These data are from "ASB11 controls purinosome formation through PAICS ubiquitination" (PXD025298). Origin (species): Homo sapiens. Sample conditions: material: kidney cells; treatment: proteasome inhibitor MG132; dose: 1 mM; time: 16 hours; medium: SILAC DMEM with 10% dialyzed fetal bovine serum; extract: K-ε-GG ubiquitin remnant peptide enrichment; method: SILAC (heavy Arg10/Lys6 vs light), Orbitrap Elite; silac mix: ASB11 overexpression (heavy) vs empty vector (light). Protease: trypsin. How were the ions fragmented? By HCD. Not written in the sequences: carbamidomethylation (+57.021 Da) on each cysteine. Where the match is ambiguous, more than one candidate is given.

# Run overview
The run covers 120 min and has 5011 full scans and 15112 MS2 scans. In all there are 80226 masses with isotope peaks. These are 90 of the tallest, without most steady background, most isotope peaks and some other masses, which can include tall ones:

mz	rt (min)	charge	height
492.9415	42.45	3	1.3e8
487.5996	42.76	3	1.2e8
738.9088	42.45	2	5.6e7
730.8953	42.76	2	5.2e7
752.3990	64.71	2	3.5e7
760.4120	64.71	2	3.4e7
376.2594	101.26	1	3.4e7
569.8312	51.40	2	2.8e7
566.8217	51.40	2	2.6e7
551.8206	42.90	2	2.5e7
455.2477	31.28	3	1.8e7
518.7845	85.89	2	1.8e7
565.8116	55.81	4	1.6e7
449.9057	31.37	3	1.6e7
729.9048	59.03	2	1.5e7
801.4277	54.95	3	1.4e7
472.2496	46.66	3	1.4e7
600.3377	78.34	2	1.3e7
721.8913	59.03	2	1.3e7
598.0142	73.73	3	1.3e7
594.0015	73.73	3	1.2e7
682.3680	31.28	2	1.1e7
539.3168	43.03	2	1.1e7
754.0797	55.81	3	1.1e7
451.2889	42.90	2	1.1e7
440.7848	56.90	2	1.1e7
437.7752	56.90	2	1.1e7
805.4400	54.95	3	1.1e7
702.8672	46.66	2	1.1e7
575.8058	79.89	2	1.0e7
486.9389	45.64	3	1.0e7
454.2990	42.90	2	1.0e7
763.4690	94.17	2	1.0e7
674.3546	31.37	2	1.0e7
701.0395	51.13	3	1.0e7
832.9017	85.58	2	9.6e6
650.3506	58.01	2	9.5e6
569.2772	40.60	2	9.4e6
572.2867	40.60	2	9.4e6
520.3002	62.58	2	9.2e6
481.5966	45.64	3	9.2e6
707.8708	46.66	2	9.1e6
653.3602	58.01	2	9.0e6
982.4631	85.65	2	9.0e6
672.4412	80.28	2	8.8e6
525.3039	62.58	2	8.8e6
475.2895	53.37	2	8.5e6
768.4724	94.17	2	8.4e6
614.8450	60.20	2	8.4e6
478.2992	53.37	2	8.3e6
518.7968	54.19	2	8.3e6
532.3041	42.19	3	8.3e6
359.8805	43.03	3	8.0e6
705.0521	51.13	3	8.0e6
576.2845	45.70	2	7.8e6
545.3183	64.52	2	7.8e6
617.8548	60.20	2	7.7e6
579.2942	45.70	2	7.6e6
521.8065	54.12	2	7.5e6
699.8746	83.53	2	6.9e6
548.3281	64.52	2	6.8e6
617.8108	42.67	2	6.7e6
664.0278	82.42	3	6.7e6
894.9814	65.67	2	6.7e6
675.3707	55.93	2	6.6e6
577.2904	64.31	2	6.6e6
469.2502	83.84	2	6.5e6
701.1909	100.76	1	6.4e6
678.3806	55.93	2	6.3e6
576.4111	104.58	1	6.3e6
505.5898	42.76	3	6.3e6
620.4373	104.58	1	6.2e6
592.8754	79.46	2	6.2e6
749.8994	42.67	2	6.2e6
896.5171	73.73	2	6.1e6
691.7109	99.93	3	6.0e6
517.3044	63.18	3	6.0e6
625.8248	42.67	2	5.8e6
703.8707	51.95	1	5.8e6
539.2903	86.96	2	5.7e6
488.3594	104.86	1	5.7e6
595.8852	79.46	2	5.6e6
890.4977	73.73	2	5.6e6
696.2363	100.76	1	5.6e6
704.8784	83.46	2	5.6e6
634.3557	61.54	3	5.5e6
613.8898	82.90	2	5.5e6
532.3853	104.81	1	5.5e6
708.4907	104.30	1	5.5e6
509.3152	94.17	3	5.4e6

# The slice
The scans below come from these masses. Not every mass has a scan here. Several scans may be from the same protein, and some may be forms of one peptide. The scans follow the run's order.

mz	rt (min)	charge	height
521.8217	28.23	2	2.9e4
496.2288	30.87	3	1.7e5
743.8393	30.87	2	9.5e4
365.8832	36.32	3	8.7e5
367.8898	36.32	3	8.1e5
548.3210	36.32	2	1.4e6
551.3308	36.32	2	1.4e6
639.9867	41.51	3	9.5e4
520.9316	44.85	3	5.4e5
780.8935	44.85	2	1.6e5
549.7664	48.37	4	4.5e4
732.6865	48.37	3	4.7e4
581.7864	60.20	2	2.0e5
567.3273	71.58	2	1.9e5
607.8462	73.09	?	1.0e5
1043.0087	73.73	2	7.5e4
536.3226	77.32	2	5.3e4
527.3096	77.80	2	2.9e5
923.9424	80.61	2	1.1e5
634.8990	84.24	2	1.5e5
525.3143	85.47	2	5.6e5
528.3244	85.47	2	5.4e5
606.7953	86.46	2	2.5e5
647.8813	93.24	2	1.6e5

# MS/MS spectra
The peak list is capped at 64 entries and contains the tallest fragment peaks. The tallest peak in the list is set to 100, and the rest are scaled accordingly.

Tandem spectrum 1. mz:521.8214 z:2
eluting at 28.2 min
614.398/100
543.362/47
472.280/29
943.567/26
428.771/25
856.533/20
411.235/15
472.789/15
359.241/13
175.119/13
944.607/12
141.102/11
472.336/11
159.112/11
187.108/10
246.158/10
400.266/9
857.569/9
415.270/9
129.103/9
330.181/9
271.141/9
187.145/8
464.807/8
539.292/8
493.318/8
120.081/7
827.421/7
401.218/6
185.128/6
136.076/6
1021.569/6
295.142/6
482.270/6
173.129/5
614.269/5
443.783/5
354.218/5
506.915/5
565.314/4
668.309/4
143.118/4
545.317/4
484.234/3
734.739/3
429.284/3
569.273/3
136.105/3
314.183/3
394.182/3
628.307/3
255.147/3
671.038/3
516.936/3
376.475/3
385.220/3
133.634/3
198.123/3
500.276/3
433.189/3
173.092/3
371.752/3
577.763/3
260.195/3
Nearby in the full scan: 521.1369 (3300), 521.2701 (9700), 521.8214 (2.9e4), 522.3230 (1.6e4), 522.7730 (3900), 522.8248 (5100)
Fragment ions: 175.119 (y1 +R); 246.158 (y2 +A); 359.241 (y3 +L); 543.362 (y5 +AI); 614.398 (y6 +A); 856.533 (y7 +K(gg)); 428.771 (y7²⁺); 943.567 (y8 +S); 472.280 (y8²⁺); 187.108 (b2 +VS); 500.276 (b4 +K(gg)A); 411.235 (b3-H2O); 482.270 (b4-H2O); 159.112 (a2); 185.128 (int AI); 314.183 (int K(gg)A); 330.181 (int SK(gg)); 385.220 (int K(gg)AA); 401.218 (int SK(gg)A); 472.789 (y8²⁺ isotope)
Putative IDs:
  VSK(gg)AAILAR (confidence 0.99)
Protein: Stearoyl-CoA desaturase (SCD, O00767)

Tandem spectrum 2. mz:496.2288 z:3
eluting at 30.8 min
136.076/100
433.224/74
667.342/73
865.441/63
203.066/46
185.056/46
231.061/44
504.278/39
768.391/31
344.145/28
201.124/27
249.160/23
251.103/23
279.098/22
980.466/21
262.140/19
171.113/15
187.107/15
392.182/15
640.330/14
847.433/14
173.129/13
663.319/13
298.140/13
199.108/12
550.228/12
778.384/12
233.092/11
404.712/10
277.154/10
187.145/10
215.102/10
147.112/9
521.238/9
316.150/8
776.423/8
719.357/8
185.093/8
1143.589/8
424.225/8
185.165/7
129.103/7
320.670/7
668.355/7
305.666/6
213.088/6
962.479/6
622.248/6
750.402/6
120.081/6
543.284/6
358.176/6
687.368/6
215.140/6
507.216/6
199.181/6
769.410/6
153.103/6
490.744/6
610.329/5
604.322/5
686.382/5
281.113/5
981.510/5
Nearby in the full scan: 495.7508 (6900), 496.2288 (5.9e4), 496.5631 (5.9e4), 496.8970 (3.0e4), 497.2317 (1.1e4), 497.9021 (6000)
Fragment ions: 147.112 (y1 +K); 262.140 (y2 +D); 504.278 (y3 +K(gg)); 667.342 (y4 +Y); 768.391 (y5 +T); 865.441 (y6 +P); 433.224 (y6²⁺); 980.466 (y7 +D); 231.061 (b2 +DD); 344.145 (b3 +I); 129.103 (y1-H2O); 847.433 (y6-H2O); 203.066 (a2); 316.150 (a3); 171.113 (int PT-CO); 185.093 (int DP-CO); 199.108 (int PT); 213.088 (int DP); 249.160 (int IY-CO); 251.103 (int YD-CO); 277.154 (int IY); 279.098 (int YD); 358.176 (int K(gg)D); 392.182 (int DIY); 507.216 (int DIYD); 521.238 (int YK(gg)D); 136.076 (imm(Y)); 668.355 (y4 isotope)
Putative IDs:
  DDIYDPTYK(gg)DK (confidence 0.99)
Protein: Stearoyl-CoA desaturase (SCD, O00767)

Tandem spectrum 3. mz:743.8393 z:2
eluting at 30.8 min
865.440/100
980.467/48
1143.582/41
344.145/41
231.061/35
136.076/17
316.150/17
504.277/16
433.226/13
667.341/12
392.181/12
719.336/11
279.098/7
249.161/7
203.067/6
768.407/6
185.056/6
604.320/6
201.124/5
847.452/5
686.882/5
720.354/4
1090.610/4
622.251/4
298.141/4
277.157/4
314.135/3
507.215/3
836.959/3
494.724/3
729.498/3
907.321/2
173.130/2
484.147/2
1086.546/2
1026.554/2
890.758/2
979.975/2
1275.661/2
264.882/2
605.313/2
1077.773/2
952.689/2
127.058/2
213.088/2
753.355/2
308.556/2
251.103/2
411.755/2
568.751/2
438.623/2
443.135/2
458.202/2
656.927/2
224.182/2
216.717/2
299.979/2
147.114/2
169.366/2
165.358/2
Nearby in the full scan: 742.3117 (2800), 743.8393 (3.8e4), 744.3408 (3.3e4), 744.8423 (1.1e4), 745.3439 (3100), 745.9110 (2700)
The same neutral mass as scan 2, at another charge and at about the same time. Recurring here: scan 2's b2, b3, y1, y3, y4, y6, y6²⁺ and y7.
Fragment ions: 147.114 (y1 +K); 504.277 (y3 +K(gg)D); 667.341 (y4 +Y); 865.440 (y6 +PT); 433.226 (y6²⁺); 980.467 (y7 +D); 231.061 (b2 +DD); 344.145 (b3 +I); 507.215 (b4 +Y); 203.067 (a2); 316.150 (a3); 213.088 (int DP); 249.161 (int IY-CO); 251.103 (int YD-CO); 277.157 (int IY); 279.098 (int YD); 314.135 (int DPT); 392.181 (int DIY); 719.336 (int PTYK(gg)D); 136.076 (imm(Y))
Putative IDs:
  DDIYDPTYK(gg)DK (confidence 0.85)
  DDIYDPTYKDK(gg) (confidence 0.10)
Too few site-determining ions to place the modification firmly.
Protein: Stearoyl-CoA desaturase (SCD, O00767)

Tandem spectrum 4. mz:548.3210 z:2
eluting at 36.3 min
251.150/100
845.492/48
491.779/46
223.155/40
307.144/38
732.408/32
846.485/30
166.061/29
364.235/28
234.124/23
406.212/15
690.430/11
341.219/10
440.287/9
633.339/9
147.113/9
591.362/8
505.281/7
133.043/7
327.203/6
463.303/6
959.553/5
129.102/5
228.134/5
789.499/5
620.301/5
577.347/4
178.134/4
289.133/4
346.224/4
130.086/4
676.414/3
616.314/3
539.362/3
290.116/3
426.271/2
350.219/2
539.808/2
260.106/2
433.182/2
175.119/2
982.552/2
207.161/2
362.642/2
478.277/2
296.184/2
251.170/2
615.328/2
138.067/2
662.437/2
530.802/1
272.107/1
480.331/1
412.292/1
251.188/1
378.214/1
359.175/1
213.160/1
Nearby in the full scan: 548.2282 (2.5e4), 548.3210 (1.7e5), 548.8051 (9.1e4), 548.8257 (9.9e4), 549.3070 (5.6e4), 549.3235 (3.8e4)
Fragment ions: 147.113 (y1 +K); 307.144 (y2 +C); 406.212 (y3 +V); 505.281 (y4 +V); 633.339 (y5 +Q); 732.408 (y6 +V); 845.492 (y7 +I); 982.552 (y8 +H); 491.779 (y8²⁺); 251.150 (b2 +LH); 364.235 (b3 +I); 463.303 (b4 +V); 591.362 (b5 +Q); 296.184 (b5²⁺); 690.430 (b6 +V); 789.499 (b7 +V); 129.102 (y1-H2O); 130.086 (y1-NH3); 289.133 (y2-H2O); 290.116 (y2-NH3); 616.314 (y5-NH3); 346.224 (b3-H2O); 223.155 (a2); 662.437 (a6); 539.808 (prec-NH3²⁺); 213.160 (int IV); 228.134 (int VQ); 260.106 (int VC); 327.203 (int VQV); 341.219 (int IVQ); 350.219 (int HIV); 359.175 (int VVC); 426.271 (int VQVV); 440.287 (int IVQV); 478.277 (int HIVQ); 133.043 (imm(C(cam))); 846.485 (y7 isotope)
Putative IDs:
  LHIVQVVCK (confidence 0.99)
Protein: Chloride intracellular channel protein 1 (CLIC1, O00299)

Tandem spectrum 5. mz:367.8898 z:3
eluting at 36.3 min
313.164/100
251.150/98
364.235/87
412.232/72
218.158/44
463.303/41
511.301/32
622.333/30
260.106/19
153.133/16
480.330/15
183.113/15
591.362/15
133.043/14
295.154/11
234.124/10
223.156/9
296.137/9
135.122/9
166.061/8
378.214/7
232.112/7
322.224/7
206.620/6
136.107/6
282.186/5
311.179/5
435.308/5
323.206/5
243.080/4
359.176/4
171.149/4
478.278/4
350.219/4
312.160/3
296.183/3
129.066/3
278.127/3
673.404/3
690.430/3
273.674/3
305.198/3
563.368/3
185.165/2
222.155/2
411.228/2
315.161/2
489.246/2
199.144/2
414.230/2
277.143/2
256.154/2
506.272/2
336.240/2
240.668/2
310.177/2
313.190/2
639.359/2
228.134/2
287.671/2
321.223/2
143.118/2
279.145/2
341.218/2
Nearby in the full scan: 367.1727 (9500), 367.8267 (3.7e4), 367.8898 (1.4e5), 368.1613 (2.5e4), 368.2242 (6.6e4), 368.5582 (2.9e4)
Compared with scan 4, this peptide measures about 6.02 Da heavier. Recurring here: that scan's b2, b3, b4, b5, b5²⁺ and b6. Shifted by that mass: scan 4's y1 to 153.133, y2 to 313.164, y3 to 412.232, y4 to 511.301, y5 to 639.359.
Fragment ions: 153.133 (y1 +K(+6)); 313.164 (y2 +C); 412.232 (y3 +V); 206.620 (y3²⁺); 511.301 (y4 +V); 256.154 (y4²⁺); 639.359 (y5 +Q); 251.150 (b2 +LH); 364.235 (b3 +I); 463.303 (b4 +V); 591.362 (b5 +Q); 296.183 (b5²⁺); 690.430 (b6 +V); 135.122 (y1-H2O); 136.107 (y1-NH3); 295.154 (y2-H2O); 296.137 (y2-NH3); 622.333 (y5-NH3); 287.671 (b5-NH3²⁺); 673.404 (b6-NH3); 223.156 (a2); 336.240 (a3); 435.308 (a4); 563.368 (a5); 171.149 (int VV-CO); 199.144 (int VV); 228.134 (int VQ); 232.112 (int VC-CO); 260.106 (int VC); 341.218 (int IVQ); 350.219 (int HIV); 359.176 (int VVC); 478.278 (int HIVQ); 133.043 (imm(C(cam)))
Putative IDs:
  LHIVQVVCK(+6) (confidence 0.99)
Protein: Chloride intracellular channel protein 1 (CLIC1, O00299)

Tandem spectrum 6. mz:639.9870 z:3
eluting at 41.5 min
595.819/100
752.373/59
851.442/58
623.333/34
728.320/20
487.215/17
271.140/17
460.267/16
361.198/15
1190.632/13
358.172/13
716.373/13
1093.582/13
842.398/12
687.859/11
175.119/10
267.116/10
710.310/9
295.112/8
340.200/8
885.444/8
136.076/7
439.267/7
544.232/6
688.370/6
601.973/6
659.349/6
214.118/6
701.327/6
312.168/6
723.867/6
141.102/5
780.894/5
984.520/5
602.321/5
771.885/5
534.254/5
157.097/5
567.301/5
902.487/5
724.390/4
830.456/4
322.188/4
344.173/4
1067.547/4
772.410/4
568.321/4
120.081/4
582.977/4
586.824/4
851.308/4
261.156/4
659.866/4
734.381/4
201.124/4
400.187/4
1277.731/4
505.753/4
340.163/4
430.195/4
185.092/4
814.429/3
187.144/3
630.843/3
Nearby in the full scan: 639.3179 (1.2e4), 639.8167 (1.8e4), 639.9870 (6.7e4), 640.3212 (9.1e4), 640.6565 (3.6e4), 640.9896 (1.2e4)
Fragment ions: 175.119 (y1 +R); 361.198 (y2 +W); 460.267 (y3 +V); 623.333 (y4 +Y); 312.168 (y4²⁺); 752.373 (y5 +E); 851.442 (y6 +V); 1093.582 (y7 +K(gg)); 1190.632 (y8 +P); 595.819 (y8²⁺); 687.859 (y10²⁺ +PS); 716.373 (y11²⁺ +G); 780.894 (y12²⁺ +E); 358.172 (b2 +DK(gg)); 487.215 (b3 +E); 544.232 (b4 +G); 728.320 (b6 +PS); 534.254 (b8²⁺ +PK(gg)); 344.173 (y2-NH3); 771.885 (y12-H2O²⁺); 340.163 (b2-H2O); 710.310 (b6-H2O); 157.097 (int PS-CO); 185.092 (int PS); 340.200 (int PK(gg)); 439.267 (int PK(gg)V); 136.076 (imm(Y)); 688.370 (y10²⁺ isotope)
Putative IDs:
  DK(gg)EGPSPK(gg)VEYVWR (confidence 0.85)
Protein: Stearoyl-CoA desaturase (SCD, O00767)

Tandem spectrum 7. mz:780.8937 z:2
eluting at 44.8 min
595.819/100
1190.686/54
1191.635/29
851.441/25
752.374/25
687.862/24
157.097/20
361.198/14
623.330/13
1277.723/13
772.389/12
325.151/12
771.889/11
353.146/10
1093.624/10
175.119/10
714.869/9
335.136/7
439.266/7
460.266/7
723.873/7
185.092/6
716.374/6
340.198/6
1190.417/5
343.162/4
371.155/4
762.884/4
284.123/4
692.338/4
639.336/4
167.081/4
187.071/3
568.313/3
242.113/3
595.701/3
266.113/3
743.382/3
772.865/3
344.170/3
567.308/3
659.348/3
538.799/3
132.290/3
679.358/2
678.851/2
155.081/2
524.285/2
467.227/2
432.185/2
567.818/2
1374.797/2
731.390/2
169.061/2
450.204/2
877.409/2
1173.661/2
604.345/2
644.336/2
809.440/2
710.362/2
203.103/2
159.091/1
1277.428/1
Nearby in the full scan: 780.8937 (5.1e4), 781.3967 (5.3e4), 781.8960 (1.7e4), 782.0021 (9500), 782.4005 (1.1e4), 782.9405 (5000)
Relative to scan 6, the neutral mass is about 357.17 Da lighter. The peaks in common include that scan's y2, y3, y4, y5, y6, y8²⁺, y10²⁺ and y11²⁺. Shifted by that mass: scan 6's b4 to 187.071 (b2 here), b6 to 371.155 (b4 here).
Fragment ions: 175.119 (y1 +R); 361.198 (y2 +W); 460.266 (y3 +V); 623.330 (y4 +Y); 752.374 (y5 +E); 851.441 (y6 +V); 595.819 (y8²⁺ +PK(gg)); 639.336 (y9²⁺ +S); 687.862 (y10²⁺ +P); 716.374 (y11²⁺ +G); 187.071 (b2 +EG); 284.123 (b3 +P); 371.155 (b4 +S); 344.170 (y2-NH3); 678.851 (y10-H2O²⁺); 169.061 (b2-H2O); 266.113 (b3-H2O); 353.146 (b4-H2O); 692.338 (b6-H2O); 343.162 (a4); 771.889 (prec-H2O²⁺); 155.081 (int GP); 157.097 (int PS-CO); 167.081 (int PS-H2O); 185.092 (int PS); 242.113 (int GPS); 340.198 (int PK(gg)); 439.266 (int PK(gg)V); 524.285 (int PSPK(gg)); 568.313 (int PK(gg)VE); 159.091 (imm(W)); 679.358 (y10-H2O²⁺ isotope); 772.389 (prec-H2O²⁺ isotope)
Putative IDs:
  EGPSPK(gg)VEYVWR (confidence 0.99)
Protein: Stearoyl-CoA desaturase (SCD, O00767)

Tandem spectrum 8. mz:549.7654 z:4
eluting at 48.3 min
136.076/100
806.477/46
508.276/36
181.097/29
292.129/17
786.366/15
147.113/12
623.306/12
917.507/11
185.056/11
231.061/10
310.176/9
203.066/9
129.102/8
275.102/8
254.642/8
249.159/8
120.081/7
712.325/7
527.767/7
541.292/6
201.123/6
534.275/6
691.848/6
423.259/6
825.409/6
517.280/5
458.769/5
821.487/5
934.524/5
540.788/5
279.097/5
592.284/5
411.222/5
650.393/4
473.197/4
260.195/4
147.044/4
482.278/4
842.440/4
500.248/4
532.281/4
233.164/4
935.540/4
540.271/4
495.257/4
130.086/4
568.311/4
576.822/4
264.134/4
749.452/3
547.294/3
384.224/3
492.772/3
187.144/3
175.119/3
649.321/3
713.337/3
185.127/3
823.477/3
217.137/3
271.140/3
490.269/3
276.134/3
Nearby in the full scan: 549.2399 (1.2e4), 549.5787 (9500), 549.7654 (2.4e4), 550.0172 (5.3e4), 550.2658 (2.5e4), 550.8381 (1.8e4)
Fragment ions: 147.113 (y1 +K); 310.176 (y2 +Y); 411.222 (y3 +T); 508.276 (y4 +P); 254.642 (y4²⁺); 623.306 (y5 +D); 786.366 (y6 +Y); 231.061 (b2 +DD); 500.248 (b4 +IR); 712.325 (b6 +PD); 825.409 (b7 +I); 534.275 (b8²⁺ +K(gg)); 129.102 (y1-H2O); 130.086 (y1-NH3); 490.269 (y4-H2O); 203.066 (a2); 279.097 (int YD); 473.197 (int K(gg)DD); 482.278 (int DIRP); 568.311 (int PDIK(gg)); 136.076 (imm(Y)); 713.337 (b6 isotope)
Putative IDs:
  DDIRPDIK(gg)DDIYDPTYK (confidence 0.99)
Protein: Stearoyl-CoA desaturase (SCD, O00767)

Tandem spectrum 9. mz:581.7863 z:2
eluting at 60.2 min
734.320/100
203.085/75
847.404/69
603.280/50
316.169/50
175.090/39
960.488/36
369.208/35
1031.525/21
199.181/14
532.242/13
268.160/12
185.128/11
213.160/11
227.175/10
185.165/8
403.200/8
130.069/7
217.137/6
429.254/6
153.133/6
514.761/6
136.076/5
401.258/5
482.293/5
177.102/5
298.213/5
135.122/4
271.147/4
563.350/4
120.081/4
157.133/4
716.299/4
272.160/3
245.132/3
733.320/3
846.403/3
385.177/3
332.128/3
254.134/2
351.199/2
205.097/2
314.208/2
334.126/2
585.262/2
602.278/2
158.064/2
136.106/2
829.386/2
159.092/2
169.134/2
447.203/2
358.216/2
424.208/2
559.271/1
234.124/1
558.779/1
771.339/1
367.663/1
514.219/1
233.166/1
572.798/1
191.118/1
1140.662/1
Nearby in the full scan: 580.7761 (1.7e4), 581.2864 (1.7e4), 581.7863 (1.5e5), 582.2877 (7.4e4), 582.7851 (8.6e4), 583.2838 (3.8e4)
Fragment ions: 185.128 (y1 +R(+10)); 272.160 (y2 +S); 403.200 (y3 +M); 532.242 (y4 +E); 603.280 (y5 +A); 734.320 (y6 +M); 367.663 (y6²⁺); 847.404 (y7 +L); 424.208 (y7²⁺); 960.488 (y8 +L); 1031.525 (y9 +A); 203.085 (b2 +MA); 316.169 (b3 +L); 429.254 (b4 +L); 829.386 (y7-H2O); 175.090 (a2); 401.258 (a4); 199.181 (int LL-CO); 217.137 (int LM-CO); 227.175 (int LL); 245.132 (int LM); 298.213 (int ALL); 332.128 (int MAE); 358.216 (int LLM)
Putative IDs:
  MALLMAEMSR(+10) (confidence 0.99)
Protein: Vinculin (VCL, P18206)

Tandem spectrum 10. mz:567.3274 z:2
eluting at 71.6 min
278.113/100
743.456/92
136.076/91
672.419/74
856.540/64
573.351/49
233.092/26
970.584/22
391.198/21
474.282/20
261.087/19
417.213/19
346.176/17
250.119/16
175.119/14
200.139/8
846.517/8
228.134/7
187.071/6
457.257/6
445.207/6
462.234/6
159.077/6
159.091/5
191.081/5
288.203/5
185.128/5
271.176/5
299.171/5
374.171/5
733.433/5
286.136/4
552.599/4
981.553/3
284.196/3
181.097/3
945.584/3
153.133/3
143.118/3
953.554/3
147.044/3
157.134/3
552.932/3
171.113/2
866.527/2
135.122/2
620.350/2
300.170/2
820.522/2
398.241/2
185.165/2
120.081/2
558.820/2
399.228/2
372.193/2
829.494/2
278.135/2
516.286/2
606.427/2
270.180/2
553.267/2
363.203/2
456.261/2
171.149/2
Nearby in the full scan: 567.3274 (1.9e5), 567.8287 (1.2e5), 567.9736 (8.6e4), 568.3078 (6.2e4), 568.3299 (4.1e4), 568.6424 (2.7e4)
Fragment ions: 175.119 (y1 +R); 288.203 (y2 +L); 474.282 (y3 +W); 573.351 (y4 +V); 672.419 (y5 +V); 743.456 (y6 +A); 856.540 (y7 +L); 970.584 (y8 +N); 278.113 (b2 +YN); 391.198 (b3 +L); 462.234 (b4 +A); 271.176 (y2-NH3); 457.257 (y3-NH3); 953.554 (y8-NH3); 261.087 (b2-NH3); 374.171 (b3-NH3); 445.207 (b4-NH3); 250.119 (a2); 363.203 (a3); 143.118 (int AV-CO); 157.134 (int LA-CO); 171.113 (int AV); 185.128 (int LA); 200.139 (int NL-CO); 228.134 (int NL); 270.180 (int AVV); 284.196 (int LAV); 299.171 (int NLA); 300.170 (int WL); 398.241 (int NLAV); 456.261 (int AVVW); 136.076 (imm(Y)); 159.091 (imm(W))
Putative IDs:
  YNLAVVWLR (confidence 0.99)
Protein: General transcription factor 3C polypeptide 3 (GTF3C3, Q9Y5Q9)

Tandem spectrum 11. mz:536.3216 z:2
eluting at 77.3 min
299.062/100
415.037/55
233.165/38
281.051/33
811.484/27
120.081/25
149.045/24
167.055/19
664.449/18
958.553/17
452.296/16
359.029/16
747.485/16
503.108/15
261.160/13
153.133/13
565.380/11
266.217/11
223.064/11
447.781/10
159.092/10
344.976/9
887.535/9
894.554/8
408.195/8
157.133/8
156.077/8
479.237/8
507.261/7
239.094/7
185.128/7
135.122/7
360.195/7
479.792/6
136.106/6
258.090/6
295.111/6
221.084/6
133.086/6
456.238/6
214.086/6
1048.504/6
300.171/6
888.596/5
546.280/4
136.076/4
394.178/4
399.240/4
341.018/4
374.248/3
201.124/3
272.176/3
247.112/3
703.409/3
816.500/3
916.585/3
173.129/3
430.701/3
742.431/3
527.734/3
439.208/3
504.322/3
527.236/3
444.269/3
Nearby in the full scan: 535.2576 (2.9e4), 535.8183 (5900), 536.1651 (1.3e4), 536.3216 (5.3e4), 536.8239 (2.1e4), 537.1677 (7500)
Fragment ions: 153.133 (y1 +K(+6)); 266.217 (y2 +L); 452.296 (y3 +W); 565.380 (y4 +L); 664.449 (y5 +V); 811.484 (y6 +M(ox)); 958.553 (y7 +F); 261.160 (b2 +LF); 408.195 (b3 +M(ox)); 507.261 (b4 +V); 135.122 (y1-H2O); 136.106 (y1-NH3); 747.485 (y6-CH4SO); 894.554 (y7-CH4SO); 742.431 (b6-CH4SO); 233.165 (a2); 504.322 (prec-CH4SO²⁺); 360.195 (int M(ox)VL); 394.178 (int FM(ox)V); 399.240 (int VLW); 546.280 (int M(ox)VLW); 120.081 (imm(F)); 159.092 (imm(W))
Putative IDs:
  LFM(ox)VLWLK(+6) (confidence 0.99)
Protein: Chloride intracellular channel protein 1 (CLIC1, O00299)

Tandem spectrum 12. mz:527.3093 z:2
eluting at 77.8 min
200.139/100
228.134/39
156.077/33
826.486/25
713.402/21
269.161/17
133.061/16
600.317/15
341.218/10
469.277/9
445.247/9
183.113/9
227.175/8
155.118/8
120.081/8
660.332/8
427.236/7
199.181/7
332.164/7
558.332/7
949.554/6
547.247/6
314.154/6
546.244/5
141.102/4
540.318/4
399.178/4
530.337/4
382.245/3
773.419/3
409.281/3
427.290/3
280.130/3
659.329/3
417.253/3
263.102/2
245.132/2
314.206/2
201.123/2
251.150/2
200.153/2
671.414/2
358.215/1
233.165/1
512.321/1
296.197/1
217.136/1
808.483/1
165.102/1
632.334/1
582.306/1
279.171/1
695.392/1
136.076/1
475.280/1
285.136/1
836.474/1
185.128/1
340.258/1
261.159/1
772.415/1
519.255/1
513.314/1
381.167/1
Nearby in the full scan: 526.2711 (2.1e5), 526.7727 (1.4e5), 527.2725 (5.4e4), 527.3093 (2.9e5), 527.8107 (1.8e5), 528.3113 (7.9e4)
Fragment ions: 156.077 (y1 +H); 269.161 (y2 +L); 382.245 (y3 +L); 469.277 (y4 +S); 600.317 (y5 +M); 713.402 (y6 +L); 826.486 (y7 +I); 228.134 (b2 +NI); 341.218 (b3 +I); 251.150 (y2-H2O); 582.306 (y5-H2O); 695.392 (y6-H2O); 200.139 (a2); 183.113 (int SL-H2O); 199.181 (int II-CO); 201.123 (int SL); 217.136 (int LM-CO); 227.175 (int II); 245.132 (int LM); 296.197 (int SLL-H2O); 314.154 (int LMS-H2O); 314.206 (int SLL); 332.164 (int LMS); 340.258 (int IIL); 358.215 (int ILM); 445.247 (int ILMS)
Putative IDs:
  NIILMSLLH (confidence 0.99)
Protein: Stearoyl-CoA desaturase (SCD, O00767)

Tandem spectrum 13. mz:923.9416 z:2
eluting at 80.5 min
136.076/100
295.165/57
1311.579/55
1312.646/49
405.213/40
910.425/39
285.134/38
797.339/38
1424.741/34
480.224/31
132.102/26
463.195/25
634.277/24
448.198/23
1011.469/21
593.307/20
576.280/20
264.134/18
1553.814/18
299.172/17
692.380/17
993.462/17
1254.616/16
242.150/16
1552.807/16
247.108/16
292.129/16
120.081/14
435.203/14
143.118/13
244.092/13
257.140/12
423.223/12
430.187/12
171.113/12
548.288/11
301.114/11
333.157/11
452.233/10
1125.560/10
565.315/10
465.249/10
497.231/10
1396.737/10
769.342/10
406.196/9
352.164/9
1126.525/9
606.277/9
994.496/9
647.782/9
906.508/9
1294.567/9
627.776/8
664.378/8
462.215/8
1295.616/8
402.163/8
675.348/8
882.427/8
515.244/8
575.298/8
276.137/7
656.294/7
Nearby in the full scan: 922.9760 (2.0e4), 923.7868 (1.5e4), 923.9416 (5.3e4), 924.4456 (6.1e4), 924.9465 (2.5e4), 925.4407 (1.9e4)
Fragment ions: 132.102 (y1 +L); 295.165 (y2 +Y); 423.223 (y3 +Q); 285.134 (b2 +HF); 448.198 (b3 +Y); 634.277 (b4 +W); 797.339 (b5 +Y); 910.425 (b6 +L); 1011.469 (b7 +T); 627.776 (b9²⁺ +NE); 1311.579 (b10 +G); 656.294 (b10²⁺); 405.213 (y3-H2O); 406.196 (y3-NH3); 430.187 (b3-H2O); 993.462 (b7-H2O); 497.231 (b7-H2O²⁺); 647.782 (b10-NH3²⁺); 257.140 (a2); 606.277 (a4); 769.342 (a5); 882.427 (a6); 143.118 (int GI-CO); 171.113 (int GI); 242.150 (int IQ); 244.092 (int NE); 264.134 (int QY-CO); 292.129 (int QY); 299.172 (int GIQ); 301.114 (int NEG); 402.163 (int TNEG); 120.081 (imm(F)); 136.076 (imm(Y))
Putative IDs:
  HFYWYLTNEGIQYL (confidence 0.99)
Protein: Small ribosomal subunit protein eS10 (RPS10, P46783)

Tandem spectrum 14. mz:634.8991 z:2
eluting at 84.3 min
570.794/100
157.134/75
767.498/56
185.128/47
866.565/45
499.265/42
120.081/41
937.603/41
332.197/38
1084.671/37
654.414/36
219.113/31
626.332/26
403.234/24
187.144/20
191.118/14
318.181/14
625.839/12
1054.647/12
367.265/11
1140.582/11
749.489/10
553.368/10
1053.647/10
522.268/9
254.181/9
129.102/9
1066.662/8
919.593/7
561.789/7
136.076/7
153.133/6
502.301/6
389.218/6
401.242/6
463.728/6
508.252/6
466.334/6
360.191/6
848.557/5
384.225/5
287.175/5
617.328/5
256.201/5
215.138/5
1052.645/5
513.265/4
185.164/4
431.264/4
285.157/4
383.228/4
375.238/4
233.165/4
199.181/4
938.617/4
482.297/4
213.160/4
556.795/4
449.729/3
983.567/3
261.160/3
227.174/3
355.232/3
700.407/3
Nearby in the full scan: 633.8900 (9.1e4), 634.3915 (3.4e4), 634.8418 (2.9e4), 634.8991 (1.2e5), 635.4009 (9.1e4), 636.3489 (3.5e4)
Fragment ions: 153.133 (y1 +K(+6)); 254.181 (y2 +T); 367.265 (y3 +L); 466.334 (y4 +V); 553.368 (y5 +S); 654.414 (y6 +T); 767.498 (y7 +L); 866.565 (y8 +V); 937.603 (y9 +A); 1084.671 (y10 +F); 185.128 (b2 +AI); 332.197 (b3 +F); 403.234 (b4 +A); 502.301 (b5 +V); 749.489 (y7-H2O); 848.557 (y8-H2O); 919.593 (y9-H2O); 1066.662 (y10-H2O); 157.134 (a2); 375.238 (a4); 185.164 (int VL-CO); 187.144 (int LT-CO); 191.118 (int FA-CO); 213.160 (int VL); 215.138 (int LT); 219.113 (int FA); 233.165 (int IF-CO); 261.160 (int IF); 318.181 (int FAV); 401.242 (int VLTS); 431.264 (int IFAV); 120.081 (imm(F)); 938.617 (y9 isotope)
Putative IDs:
  AIFAVLTSVLTK(+6) (confidence 0.99)
Protein: General transcription factor 3C polypeptide 3 (GTF3C3, Q9Y5Q9)

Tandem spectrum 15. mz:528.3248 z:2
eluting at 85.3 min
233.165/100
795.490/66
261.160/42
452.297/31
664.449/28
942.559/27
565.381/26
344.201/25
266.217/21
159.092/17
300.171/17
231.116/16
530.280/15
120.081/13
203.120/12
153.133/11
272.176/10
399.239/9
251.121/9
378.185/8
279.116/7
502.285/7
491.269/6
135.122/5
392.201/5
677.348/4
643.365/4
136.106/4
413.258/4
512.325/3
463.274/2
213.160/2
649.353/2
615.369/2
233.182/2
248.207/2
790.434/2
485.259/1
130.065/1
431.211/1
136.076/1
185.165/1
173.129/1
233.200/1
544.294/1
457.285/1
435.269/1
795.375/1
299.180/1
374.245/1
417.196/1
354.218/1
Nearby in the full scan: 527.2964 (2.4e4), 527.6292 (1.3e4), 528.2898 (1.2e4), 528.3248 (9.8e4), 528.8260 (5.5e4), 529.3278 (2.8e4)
Compared with scan 11, this peptide measures about 15.99 Da lighter. Shared peaks include scan 11's b2, y1, y2, y3, y4 and y5. Moved by the same mass: that scan's b3 to 392.201, b4 to 491.269, y6 to 795.490, y7 to 942.559.
Fragment ions: 153.133 (y1 +K(+6)); 266.217 (y2 +L); 452.297 (y3 +W); 565.381 (y4 +L); 664.449 (y5 +V); 795.490 (y6 +M); 942.559 (y7 +F); 261.160 (b2 +LF); 392.201 (b3 +M); 491.269 (b4 +V); 790.434 (b6 +LW); 135.122 (y1-H2O); 136.106 (y1-NH3); 248.207 (y2-H2O); 435.269 (y3-NH3); 463.274 (y7-NH3²⁺); 233.165 (a2); 185.165 (int VL-CO); 203.120 (int MV-CO); 213.160 (int VL); 231.116 (int MV); 251.121 (int FM-CO); 272.176 (int LW-CO); 279.116 (int FM); 300.171 (int LW); 344.201 (int MVL); 378.185 (int FMV); 399.239 (int VLW); 413.258 (int LWL); 512.325 (int VLWL); 530.280 (int MVLW); 120.081 (imm(F)); 159.092 (imm(W))
Putative IDs:
  LFMVLWLK(+6) (confidence 0.99)
Protein: Chloride intracellular channel protein 1 (CLIC1, O00299)

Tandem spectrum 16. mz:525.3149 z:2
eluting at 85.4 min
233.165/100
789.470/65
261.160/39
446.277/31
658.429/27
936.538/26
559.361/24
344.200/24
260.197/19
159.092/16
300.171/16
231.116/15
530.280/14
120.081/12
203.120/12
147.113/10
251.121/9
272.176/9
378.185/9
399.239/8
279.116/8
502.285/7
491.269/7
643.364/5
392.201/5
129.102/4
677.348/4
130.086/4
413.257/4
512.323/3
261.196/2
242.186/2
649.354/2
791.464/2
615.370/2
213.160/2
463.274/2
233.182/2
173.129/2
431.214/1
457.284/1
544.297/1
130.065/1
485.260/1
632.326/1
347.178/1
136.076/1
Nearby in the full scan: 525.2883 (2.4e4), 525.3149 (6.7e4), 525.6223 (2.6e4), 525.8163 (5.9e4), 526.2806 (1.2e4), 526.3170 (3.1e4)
Against scan 15, the neutral mass is about 6.02 Da lighter. Recurring here: that scan's b2, b3 and b4. Shifted by that mass: scan 15's y1 to 147.113, y2 to 260.197, y3 to 446.277, y4 to 559.361, y5 to 658.429.
Fragment ions: 147.113 (y1 +K); 260.197 (y2 +L); 446.277 (y3 +W); 559.361 (y4 +L); 658.429 (y5 +V); 789.470 (y6 +M); 936.538 (y7 +F); 261.160 (b2 +LF); 392.201 (b3 +M); 491.269 (b4 +V); 129.102 (y1-H2O); 130.086 (y1-NH3); 242.186 (y2-H2O); 233.165 (a2); 463.274 (a4); 203.120 (int MV-CO); 213.160 (int VL); 231.116 (int MV); 251.121 (int FM-CO); 272.176 (int LW-CO); 279.116 (int FM); 300.171 (int LW); 344.200 (int MVL); 378.185 (int FMV); 399.239 (int VLW); 413.257 (int LWL); 512.323 (int VLWL); 530.280 (int MVLW); 120.081 (imm(F)); 159.092 (imm(W)); 261.196 (y2 isotope)
Putative IDs:
  LFMVLWLK (confidence 0.99)
Protein: Chloride intracellular channel protein 1 (CLIC1, O00299)

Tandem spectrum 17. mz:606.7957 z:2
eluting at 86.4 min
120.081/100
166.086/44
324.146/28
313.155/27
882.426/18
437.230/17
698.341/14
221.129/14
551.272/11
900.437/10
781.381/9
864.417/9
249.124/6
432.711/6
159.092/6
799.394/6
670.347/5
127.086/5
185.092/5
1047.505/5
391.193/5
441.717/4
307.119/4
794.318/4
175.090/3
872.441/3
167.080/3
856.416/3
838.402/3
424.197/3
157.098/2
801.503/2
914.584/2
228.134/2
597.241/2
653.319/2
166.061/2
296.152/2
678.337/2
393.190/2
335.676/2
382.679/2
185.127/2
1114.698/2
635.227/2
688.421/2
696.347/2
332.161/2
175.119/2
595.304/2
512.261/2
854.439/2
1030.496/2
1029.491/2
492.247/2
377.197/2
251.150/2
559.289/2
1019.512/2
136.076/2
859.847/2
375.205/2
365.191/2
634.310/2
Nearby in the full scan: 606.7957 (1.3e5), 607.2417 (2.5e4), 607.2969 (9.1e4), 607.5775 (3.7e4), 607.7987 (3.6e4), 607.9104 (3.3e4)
Fragment ions: 166.086 (y1 +F); 313.155 (y2 +F); 324.146 (b2 +WH); 437.230 (b3 +I); 551.272 (b4 +N); 698.341 (b5 +F); 799.394 (b6 +T); 900.437 (b7 +T); 1047.505 (b8 +F); 781.381 (b6-H2O); 391.193 (b6-H2O²⁺); 882.426 (b7-H2O); 441.717 (b7-H2O²⁺); 1029.491 (b8-H2O); 296.152 (a2); 670.347 (a5); 872.441 (a7); 1019.512 (a8); 221.129 (int FT-CO); 228.134 (int IN); 249.124 (int FT); 251.150 (int HI); 365.191 (int HIN); 375.205 (int INF); 512.261 (int HINF); 120.081 (imm(F)); 159.092 (imm(W)); 1030.496 (b8-H2O isotope)
Putative IDs:
  WHINFTTFF (confidence 0.99)
Protein: Stearoyl-CoA desaturase (SCD, O00767)

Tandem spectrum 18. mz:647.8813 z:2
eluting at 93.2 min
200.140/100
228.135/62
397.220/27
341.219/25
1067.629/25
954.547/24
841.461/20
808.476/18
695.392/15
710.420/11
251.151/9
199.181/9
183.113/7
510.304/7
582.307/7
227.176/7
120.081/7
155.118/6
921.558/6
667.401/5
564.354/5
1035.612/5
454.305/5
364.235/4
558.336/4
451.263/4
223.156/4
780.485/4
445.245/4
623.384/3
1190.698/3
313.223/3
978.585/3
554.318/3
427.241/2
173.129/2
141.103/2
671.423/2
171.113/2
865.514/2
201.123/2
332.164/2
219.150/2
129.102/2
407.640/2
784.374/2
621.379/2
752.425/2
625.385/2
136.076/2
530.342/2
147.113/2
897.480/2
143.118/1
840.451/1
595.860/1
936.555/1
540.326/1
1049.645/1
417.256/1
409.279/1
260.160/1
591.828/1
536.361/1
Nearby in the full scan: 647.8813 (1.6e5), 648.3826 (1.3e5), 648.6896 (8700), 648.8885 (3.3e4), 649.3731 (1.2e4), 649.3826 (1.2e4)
Relative to scan 12, this peptide measures about 241.14 Da heavier. Recurring here: that scan's b2 and b3. Shifted by that mass: scan 12's y1 to 397.220 (y4 here), y2 to 510.304 (y5 here), y3 to 623.384 (y6 here), y4 to 710.420 (y7 here), y5 to 841.461 (y8 here).
Fragment ions: 260.160 (y3 +LGA); 397.220 (y4 +H); 510.304 (y5 +L); 623.384 (y6 +L); 710.420 (y7 +S); 841.461 (y8 +M); 954.547 (y9 +L); 1067.629 (y10 +I); 228.135 (b2 +NI); 341.219 (b3 +I); 454.305 (b4 +L); 1035.612 (b9); 200.140 (a2); 313.223 (a3); 143.118 (int LG-CO); 171.113 (int LG); 173.129 (int SL-CO); 183.113 (int SL-H2O); 199.181 (int II-CO); 201.123 (int SL); 223.156 (int LH-CO); 227.176 (int II); 251.151 (int LH); 332.164 (int LMS); 364.235 (int LLH); 445.245 (int ILMS); 451.263 (int SLLH)
Putative IDs:
  NIILMSLLHLGA (confidence 0.99)
Protein: Stearoyl-CoA desaturase (SCD, O00767)

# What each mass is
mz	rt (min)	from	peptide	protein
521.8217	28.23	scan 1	VSK(gg)AAILAR	SCD
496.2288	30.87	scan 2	DDIYDPTYK(gg)DK	SCD
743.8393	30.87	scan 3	DDIYDPTYK(gg)DK (site uncertain)	SCD
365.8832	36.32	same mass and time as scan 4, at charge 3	LHIVQVVCK	CLIC1
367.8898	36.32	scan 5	LHIVQVVCK(+6)	CLIC1
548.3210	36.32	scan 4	LHIVQVVCK	CLIC1
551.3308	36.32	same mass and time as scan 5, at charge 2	LHIVQVVCK(+6)	CLIC1
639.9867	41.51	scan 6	DK(gg)EGPSPK(gg)VEYVWR	SCD
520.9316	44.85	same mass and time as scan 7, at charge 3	EGPSPK(gg)VEYVWR	SCD
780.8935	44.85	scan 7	EGPSPK(gg)VEYVWR	SCD
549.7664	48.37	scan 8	DDIRPDIK(gg)DDIYDPTYK	SCD
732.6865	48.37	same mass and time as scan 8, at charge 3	DDIRPDIK(gg)DDIYDPTYK	SCD
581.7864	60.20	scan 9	MALLMAEMSR(+10)	VCL
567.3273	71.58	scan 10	YNLAVVWLR	GTF3C3
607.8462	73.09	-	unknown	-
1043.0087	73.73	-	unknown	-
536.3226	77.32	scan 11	LFM(ox)VLWLK(+6)	CLIC1
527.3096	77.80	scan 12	NIILMSLLH	SCD
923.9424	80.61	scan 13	HFYWYLTNEGIQYL	RPS10
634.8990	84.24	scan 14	AIFAVLTSVLTK(+6)	GTF3C3
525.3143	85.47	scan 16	LFMVLWLK	CLIC1
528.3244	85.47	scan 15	LFMVLWLK(+6)	CLIC1
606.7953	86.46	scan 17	WHINFTTFF	SCD
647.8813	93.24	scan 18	NIILMSLLHLGA	SCD

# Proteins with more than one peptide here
- Scans 1, 2, 3, 6, 7, 8, 12, 17 and 18: 8 peptides of Stearoyl-CoA desaturase (SCD, O00767). These scans cover residues 44-86, 315-323 and 339-347 of its 359 residues.
- Scans 4, 5, 11, 15 and 16: 2 peptides of Chloride intracellular channel protein 1 (CLIC1, O00299). These scans cover residues 30-37 and 184-192 of its 241 residues.
- Scans 10 and 14: 2 peptides of General transcription factor 3C polypeptide 3 (GTF3C3, Q9Y5Q9). These scans cover residues 453-461 and 611-622 of its 886 residues.